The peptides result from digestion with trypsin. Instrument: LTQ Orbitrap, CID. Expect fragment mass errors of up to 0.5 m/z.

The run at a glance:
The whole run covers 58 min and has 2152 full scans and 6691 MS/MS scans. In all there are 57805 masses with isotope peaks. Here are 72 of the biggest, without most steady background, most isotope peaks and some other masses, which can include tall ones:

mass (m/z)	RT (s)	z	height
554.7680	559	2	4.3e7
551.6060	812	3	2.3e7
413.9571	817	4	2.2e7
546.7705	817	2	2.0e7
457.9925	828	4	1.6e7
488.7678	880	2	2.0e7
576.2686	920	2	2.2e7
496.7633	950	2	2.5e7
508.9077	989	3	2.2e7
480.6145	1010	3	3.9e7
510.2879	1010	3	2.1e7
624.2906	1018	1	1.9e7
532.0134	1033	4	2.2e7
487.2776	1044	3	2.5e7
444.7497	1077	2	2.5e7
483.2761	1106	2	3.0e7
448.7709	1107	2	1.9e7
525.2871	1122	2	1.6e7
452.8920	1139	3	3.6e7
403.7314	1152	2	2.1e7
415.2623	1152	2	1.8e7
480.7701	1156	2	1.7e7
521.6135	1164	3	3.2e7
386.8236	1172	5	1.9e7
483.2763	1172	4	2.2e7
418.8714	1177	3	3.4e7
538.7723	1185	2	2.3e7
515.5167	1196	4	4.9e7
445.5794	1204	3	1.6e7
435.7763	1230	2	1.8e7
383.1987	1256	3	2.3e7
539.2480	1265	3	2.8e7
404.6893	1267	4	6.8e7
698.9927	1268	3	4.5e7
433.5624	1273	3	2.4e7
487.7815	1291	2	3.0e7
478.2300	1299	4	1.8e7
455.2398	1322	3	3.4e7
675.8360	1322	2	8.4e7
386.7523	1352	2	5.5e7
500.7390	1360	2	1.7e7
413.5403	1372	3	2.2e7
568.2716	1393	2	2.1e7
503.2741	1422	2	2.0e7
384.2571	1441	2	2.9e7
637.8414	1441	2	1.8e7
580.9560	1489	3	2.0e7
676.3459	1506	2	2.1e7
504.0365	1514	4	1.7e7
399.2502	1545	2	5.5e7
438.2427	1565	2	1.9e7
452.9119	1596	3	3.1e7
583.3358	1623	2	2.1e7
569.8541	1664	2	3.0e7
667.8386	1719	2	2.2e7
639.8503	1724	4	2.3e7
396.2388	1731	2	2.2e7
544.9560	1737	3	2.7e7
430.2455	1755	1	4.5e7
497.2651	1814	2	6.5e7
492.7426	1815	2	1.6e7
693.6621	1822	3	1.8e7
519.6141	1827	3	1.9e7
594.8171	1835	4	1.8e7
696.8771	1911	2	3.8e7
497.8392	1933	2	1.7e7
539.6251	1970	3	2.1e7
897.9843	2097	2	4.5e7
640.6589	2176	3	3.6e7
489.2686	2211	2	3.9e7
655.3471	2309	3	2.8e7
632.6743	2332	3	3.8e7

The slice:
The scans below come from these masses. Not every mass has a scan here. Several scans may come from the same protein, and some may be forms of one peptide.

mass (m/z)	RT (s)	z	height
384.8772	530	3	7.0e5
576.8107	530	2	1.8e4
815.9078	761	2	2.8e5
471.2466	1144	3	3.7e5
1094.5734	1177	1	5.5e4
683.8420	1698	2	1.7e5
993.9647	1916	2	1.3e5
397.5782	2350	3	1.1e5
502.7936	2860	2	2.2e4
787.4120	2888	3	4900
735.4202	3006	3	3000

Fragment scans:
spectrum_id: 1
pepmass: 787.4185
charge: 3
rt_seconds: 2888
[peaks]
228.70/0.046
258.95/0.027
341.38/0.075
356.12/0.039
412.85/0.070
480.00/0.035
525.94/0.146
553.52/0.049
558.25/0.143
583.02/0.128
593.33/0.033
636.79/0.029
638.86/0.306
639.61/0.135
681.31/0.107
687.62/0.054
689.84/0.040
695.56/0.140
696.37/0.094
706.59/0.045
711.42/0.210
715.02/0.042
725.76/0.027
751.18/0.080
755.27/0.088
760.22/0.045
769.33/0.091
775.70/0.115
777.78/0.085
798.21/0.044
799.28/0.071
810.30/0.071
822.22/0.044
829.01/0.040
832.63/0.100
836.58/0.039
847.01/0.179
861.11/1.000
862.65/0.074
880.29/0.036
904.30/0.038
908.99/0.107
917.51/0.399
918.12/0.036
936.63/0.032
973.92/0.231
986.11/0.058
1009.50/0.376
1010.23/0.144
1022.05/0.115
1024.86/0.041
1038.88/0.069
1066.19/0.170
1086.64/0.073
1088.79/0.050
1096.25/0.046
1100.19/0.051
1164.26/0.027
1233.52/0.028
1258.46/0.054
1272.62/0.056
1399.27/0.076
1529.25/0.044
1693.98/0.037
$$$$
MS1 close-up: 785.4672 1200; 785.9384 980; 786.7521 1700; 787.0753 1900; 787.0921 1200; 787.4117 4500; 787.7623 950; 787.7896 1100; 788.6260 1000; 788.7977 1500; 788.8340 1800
Labelled peaks:
- 1272.62: y11
- 636.79: y11²⁺
- 832.63: y14²⁺ +M[+15.9949]DE
- 861.11: y15²⁺ +G
- 917.51: y16²⁺ +L
- 973.92: y17²⁺ +I
- 1009.50: y18²⁺ +A
- 1066.19: y19²⁺ +I
- 711.42: y19³⁺
Proposed sequence: DIIAILGM[+15.9949]DELSEADKQLVNR with an M+1 precursor
Match confidence: strong, 90%

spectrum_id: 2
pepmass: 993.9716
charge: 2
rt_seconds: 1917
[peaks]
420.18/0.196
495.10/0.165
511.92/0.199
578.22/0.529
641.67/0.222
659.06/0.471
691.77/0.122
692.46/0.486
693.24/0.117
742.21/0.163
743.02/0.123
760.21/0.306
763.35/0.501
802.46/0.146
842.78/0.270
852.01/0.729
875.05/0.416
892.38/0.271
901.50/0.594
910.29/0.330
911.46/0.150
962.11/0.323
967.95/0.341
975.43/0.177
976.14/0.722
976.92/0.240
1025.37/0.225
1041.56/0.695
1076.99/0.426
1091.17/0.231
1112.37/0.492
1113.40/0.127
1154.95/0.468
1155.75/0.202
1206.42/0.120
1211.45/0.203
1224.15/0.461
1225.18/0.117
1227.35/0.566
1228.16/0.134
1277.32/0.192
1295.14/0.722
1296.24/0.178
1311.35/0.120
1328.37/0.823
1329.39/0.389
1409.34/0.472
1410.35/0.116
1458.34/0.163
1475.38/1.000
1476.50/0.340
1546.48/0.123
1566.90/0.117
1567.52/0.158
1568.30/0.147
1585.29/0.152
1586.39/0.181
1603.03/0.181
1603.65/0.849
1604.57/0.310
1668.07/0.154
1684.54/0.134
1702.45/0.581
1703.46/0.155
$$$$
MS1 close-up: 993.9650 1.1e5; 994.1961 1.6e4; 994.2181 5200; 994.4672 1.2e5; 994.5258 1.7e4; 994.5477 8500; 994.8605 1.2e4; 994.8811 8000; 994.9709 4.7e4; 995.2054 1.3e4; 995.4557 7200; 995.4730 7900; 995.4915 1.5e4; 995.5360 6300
Labelled peaks:
- 420.18: y4
- 578.22: y6 +GT
- 763.35: y8 +AN
- 910.29: y9 +F
- 1025.37: y10 +D
- 1112.37: y11 +S
- 1227.35: y12 +D
- 1328.37: y13 +T
- 1475.38: y14 +F
- 1546.48: y15 +A
- 1603.65: y16 +G
- 802.46: y16²⁺
- 1702.45: y17 +V
- 852.01: y17²⁺
- 901.50: y18²⁺ +V
- 511.92: b6
- 659.06: b7 +F
- 760.21: b8 +T
- 875.05: b9 +D
- 962.11: b10 +S
- 1076.99: b11 +D
- 1224.15: b12 +F
- 1295.14: b13 +A
- 1409.34: b14 +N
- 1567.52: b16 +GT
- 1311.35: y13-NH3
- 1458.34: y14-NH3
- 1586.39: y16-NH3
- 1684.54: y17-H2O
- 842.78: y17-H2O²⁺
- 495.10: b6-NH3
- 742.21: b8-H2O
- 1206.42: b12-H2O
- 1277.32: b13-H2O
- 892.38: y18-H2O²⁺ or y9-H2O
- 911.46: y9 iso1
- 1113.40: y11 iso1
- 1225.18: b12 iso1
- 1228.16: y12 iso1
- 1296.24: b13 iso1
- 1329.39: y13 iso1
- 1410.35: b14 iso1
- 1476.50: y14 iso1
- 1604.57: y16 iso1
- 1703.46: y17 iso1
Proposed sequence: NAVVGAFTDSDFANGTTGSR
Match confidence: very strong, 99%

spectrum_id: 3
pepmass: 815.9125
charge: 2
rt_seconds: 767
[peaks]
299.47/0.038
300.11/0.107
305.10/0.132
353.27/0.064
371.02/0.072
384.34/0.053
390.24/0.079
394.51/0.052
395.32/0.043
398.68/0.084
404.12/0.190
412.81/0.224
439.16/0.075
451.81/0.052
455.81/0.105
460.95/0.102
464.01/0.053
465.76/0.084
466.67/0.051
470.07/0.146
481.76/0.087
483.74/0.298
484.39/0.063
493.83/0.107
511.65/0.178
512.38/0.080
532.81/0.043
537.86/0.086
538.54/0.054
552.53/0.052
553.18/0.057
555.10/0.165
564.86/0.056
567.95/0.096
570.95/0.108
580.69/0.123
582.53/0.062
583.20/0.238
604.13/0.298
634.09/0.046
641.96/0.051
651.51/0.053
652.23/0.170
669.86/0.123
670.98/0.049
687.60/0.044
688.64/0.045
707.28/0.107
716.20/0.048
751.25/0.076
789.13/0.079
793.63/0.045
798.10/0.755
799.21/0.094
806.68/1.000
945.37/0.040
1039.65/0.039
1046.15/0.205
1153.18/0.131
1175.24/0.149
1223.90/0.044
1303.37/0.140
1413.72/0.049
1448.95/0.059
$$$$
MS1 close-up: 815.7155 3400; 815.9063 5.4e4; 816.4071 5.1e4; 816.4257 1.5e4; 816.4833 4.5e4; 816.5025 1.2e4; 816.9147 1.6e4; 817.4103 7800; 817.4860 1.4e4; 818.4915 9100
Labelled peaks:
- 481.76: y9²⁺
- 538.54: y10²⁺ +N
- 751.25: y15²⁺
- 300.11: b3 +EIG
- 555.10: b6 +LAA
- 945.37: y9-NH3
- 652.23: b7-NH3
- 806.68: prec-H2O²⁺
Proposed sequence: EIGLAANNGIATDTDR
Match confidence: very weak, 30%

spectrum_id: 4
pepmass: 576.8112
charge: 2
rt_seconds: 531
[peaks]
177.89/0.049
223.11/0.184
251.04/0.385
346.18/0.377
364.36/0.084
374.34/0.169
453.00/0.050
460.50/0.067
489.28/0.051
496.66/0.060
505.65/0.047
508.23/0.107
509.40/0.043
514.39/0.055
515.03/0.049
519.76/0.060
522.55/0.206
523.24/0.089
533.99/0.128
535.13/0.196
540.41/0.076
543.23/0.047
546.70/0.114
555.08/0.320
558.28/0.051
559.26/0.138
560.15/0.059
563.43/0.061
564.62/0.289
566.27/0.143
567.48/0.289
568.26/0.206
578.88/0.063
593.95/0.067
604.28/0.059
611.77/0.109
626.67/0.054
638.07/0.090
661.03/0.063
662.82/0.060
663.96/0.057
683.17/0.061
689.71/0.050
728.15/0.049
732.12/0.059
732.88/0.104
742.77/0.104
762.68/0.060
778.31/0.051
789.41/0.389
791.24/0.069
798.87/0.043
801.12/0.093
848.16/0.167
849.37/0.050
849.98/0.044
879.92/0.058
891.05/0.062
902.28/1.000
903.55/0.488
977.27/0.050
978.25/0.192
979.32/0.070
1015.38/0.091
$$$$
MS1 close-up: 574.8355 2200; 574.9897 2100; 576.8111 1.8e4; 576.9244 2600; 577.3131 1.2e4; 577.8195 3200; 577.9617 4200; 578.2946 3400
Labelled peaks:
- 374.34: y3 +AKR
- 489.28: y4 +D
- 604.28: y5 +D
- 732.12: y6 +Q
- 789.41: y7 +G
- 902.28: y8 +I
- 1015.38: y9 +I
- 508.23: y9²⁺
- 251.04: b2 +HI
- 364.36: b3 +I
- 978.25: b9
- 346.18: b3-H2O
- 223.11: a2
- 567.48: prec-H2O²⁺
- 979.32: b9 iso1
Proposed sequence: HIIGQDDAKR
Match confidence: very strong, 99%

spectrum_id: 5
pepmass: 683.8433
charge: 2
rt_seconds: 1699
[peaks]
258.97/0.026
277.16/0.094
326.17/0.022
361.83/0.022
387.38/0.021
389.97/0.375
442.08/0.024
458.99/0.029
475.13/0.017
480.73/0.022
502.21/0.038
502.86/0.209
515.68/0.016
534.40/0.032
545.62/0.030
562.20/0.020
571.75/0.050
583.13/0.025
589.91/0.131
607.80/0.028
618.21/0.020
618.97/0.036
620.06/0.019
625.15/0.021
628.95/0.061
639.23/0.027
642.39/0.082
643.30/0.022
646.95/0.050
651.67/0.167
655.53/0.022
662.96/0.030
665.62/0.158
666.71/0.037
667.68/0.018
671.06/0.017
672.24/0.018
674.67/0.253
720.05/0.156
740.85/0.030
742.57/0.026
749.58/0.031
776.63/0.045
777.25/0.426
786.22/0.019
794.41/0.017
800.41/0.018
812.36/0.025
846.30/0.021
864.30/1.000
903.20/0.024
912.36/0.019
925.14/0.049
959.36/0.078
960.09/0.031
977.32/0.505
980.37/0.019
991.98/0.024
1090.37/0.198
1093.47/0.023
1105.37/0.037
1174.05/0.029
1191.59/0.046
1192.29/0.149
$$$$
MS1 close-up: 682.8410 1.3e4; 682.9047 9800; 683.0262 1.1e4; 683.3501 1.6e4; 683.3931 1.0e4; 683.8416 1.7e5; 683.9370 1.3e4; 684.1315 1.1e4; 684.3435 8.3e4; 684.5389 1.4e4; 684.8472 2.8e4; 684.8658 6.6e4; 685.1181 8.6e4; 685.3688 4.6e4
Labelled peaks:
- 662.96: y5
- 720.05: y6 +G
- 777.25: y7 +G
- 864.30: y8 +S
- 977.32: y9 +L
- 1090.37: y10 +L
- 545.62: y10²⁺
- 277.16: b2 +M[+15.9949]E
- 389.97: b3 +L
- 502.86: b4 +L
- 589.91: b5 +S
- 646.95: b6 +G
- 1093.47: b10
- 1192.29: b11 +V
- 846.30: y8-H2O
- 959.36: y9-H2O
- 258.97: b2-H2O
- 628.95: b6-H2O
- 361.83: a3
- 674.67: prec-H2O²⁺
Proposed sequence: M[+15.9949]ELLSGGEM[+15.9949]LVR
Match confidence: very strong, 99%

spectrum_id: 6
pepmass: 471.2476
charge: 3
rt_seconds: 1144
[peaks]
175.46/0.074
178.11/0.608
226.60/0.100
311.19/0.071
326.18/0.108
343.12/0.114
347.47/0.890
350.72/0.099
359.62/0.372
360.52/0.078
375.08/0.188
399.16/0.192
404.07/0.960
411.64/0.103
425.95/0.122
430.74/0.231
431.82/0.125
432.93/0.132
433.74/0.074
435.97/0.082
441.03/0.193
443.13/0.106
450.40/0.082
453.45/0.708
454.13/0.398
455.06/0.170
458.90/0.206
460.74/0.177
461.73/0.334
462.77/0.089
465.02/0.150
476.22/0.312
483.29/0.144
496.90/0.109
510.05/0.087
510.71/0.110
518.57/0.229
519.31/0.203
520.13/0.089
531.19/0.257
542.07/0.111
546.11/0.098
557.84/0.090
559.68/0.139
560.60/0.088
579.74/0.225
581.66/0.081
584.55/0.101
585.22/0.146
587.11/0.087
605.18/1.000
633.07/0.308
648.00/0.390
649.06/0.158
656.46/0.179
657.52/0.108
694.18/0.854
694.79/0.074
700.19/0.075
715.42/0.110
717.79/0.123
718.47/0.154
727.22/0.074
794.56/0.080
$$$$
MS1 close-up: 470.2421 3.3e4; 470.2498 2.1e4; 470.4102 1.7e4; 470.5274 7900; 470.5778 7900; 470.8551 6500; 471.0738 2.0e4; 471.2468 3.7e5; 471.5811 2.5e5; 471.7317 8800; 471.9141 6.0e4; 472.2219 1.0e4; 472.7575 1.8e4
Labelled peaks: none
Proposed sequence: unidentified

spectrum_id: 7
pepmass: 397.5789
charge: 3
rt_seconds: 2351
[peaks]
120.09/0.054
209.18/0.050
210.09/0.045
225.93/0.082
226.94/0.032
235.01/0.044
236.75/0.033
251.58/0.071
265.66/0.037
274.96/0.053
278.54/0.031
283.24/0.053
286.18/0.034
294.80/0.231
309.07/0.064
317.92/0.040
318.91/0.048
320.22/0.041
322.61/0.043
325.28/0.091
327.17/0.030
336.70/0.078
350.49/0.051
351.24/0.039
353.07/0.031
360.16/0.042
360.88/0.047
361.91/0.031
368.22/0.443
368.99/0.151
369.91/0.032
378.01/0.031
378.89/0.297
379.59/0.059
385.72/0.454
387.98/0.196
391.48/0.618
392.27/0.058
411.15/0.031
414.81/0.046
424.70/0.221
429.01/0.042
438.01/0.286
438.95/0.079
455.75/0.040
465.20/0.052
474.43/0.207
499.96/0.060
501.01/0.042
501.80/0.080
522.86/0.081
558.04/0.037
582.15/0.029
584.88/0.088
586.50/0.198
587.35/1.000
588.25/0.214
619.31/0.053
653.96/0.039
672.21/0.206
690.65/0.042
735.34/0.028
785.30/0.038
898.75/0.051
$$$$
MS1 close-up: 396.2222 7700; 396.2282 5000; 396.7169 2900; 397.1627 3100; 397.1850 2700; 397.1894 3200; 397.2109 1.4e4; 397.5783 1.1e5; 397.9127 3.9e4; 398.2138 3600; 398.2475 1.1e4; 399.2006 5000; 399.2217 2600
Labelled peaks:
- 274.96: y2 +KK
- 387.98: y3 +L
- 294.80: y5²⁺ +SL
- 735.34: y6 +F
- 368.22: y6²⁺
- 424.70: y7²⁺ +I
- 474.43: y8²⁺ +V
- 225.93: b2-H2O
- 438.01: b4-H2O
- 672.21: b6-H2O
- 522.86: b9²⁺ or y9-H2O²⁺
- 391.48: prec-H2O³⁺
- 120.09: Imm-F
- 438.95: b4-H2O iso1
Proposed sequence: QDVIFSLLKK
Match confidence: very strong, 99%

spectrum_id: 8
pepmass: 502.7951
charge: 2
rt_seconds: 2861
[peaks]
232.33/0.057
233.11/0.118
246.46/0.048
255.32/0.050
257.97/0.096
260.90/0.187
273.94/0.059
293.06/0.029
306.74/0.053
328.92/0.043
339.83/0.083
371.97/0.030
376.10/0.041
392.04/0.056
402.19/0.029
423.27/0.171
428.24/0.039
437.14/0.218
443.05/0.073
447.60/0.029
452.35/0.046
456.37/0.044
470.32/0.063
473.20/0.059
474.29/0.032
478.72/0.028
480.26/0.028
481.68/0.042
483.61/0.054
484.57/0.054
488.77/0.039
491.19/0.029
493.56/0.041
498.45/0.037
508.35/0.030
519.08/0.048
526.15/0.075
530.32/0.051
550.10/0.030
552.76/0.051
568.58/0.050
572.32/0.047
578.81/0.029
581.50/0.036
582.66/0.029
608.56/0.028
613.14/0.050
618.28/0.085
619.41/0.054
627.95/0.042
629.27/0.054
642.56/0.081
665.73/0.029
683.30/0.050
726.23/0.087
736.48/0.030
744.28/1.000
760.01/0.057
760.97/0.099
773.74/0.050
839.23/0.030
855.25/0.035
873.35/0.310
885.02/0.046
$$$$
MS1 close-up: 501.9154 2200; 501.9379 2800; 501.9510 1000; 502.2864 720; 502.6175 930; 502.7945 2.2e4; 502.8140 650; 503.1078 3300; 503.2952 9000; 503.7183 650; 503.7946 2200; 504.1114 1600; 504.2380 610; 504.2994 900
Labelled peaks:
- 629.27: y5
- 744.28: y6 +D
- 260.90: b2 +FI
- 376.10: b3 +D
- 873.35: b7
- 437.14: b7²⁺
- 726.23: y6-H2O
- 613.14: b5-H2O
- 855.25: b7-H2O
- 233.11: a2
Proposed sequence: FIDVRELI
Match confidence: very strong, 98%

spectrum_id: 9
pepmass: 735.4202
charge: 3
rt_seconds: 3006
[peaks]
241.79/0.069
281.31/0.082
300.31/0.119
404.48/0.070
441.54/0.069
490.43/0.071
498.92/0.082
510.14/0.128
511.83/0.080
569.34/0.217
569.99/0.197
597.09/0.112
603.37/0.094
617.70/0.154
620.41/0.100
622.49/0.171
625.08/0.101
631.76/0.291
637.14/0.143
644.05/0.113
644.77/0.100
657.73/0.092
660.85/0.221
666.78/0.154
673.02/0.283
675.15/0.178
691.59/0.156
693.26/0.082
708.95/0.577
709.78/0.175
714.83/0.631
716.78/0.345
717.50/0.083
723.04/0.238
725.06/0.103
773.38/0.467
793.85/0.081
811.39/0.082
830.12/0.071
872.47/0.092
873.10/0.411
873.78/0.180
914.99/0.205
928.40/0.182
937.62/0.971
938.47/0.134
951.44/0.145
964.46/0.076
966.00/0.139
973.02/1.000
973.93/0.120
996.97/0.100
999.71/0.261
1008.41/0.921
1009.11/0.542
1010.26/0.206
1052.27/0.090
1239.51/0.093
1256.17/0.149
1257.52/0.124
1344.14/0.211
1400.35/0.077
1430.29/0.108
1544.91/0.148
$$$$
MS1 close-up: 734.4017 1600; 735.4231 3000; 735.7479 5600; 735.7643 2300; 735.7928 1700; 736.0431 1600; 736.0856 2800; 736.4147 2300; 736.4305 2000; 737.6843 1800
Labelled peaks:
- 631.76: y10²⁺
- 830.12: y14²⁺
- 873.10: y15²⁺ +S
- 937.62: y16²⁺ +Q
- 973.02: y17²⁺ +A
- 1008.41: y18²⁺ +A
- 673.02: y18³⁺
- 1052.27: y19²⁺ +S
- 966.00: b18²⁺
- 999.71: y18-H2O²⁺
- 811.39: b9-H2O
- 716.78: y12²⁺ or b14²⁺
- 773.38: y6 or y13²⁺
Proposed sequence: TSAAQSLIGLFLNDQELKKK
Match confidence: very strong, 99%

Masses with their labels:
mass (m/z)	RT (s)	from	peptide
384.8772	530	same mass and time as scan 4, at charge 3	HIIGQDDAKR
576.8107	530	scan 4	HIIGQDDAKR
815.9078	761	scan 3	EIGLAANNGIATDTDR (only a guess)
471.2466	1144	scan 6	unknown
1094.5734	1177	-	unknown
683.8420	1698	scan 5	M[+15.9949]ELLSGGEM[+15.9949]LVR
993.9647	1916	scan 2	NAVVGAFTDSDFANGTTGSR
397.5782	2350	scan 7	QDVIFSLLKK
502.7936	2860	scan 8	FIDVRELI
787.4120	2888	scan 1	DIIAILGM[+15.9949]DELSEADKQLVNR with an M+1 precursor
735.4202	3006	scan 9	TSAAQSLIGLFLNDQELKKK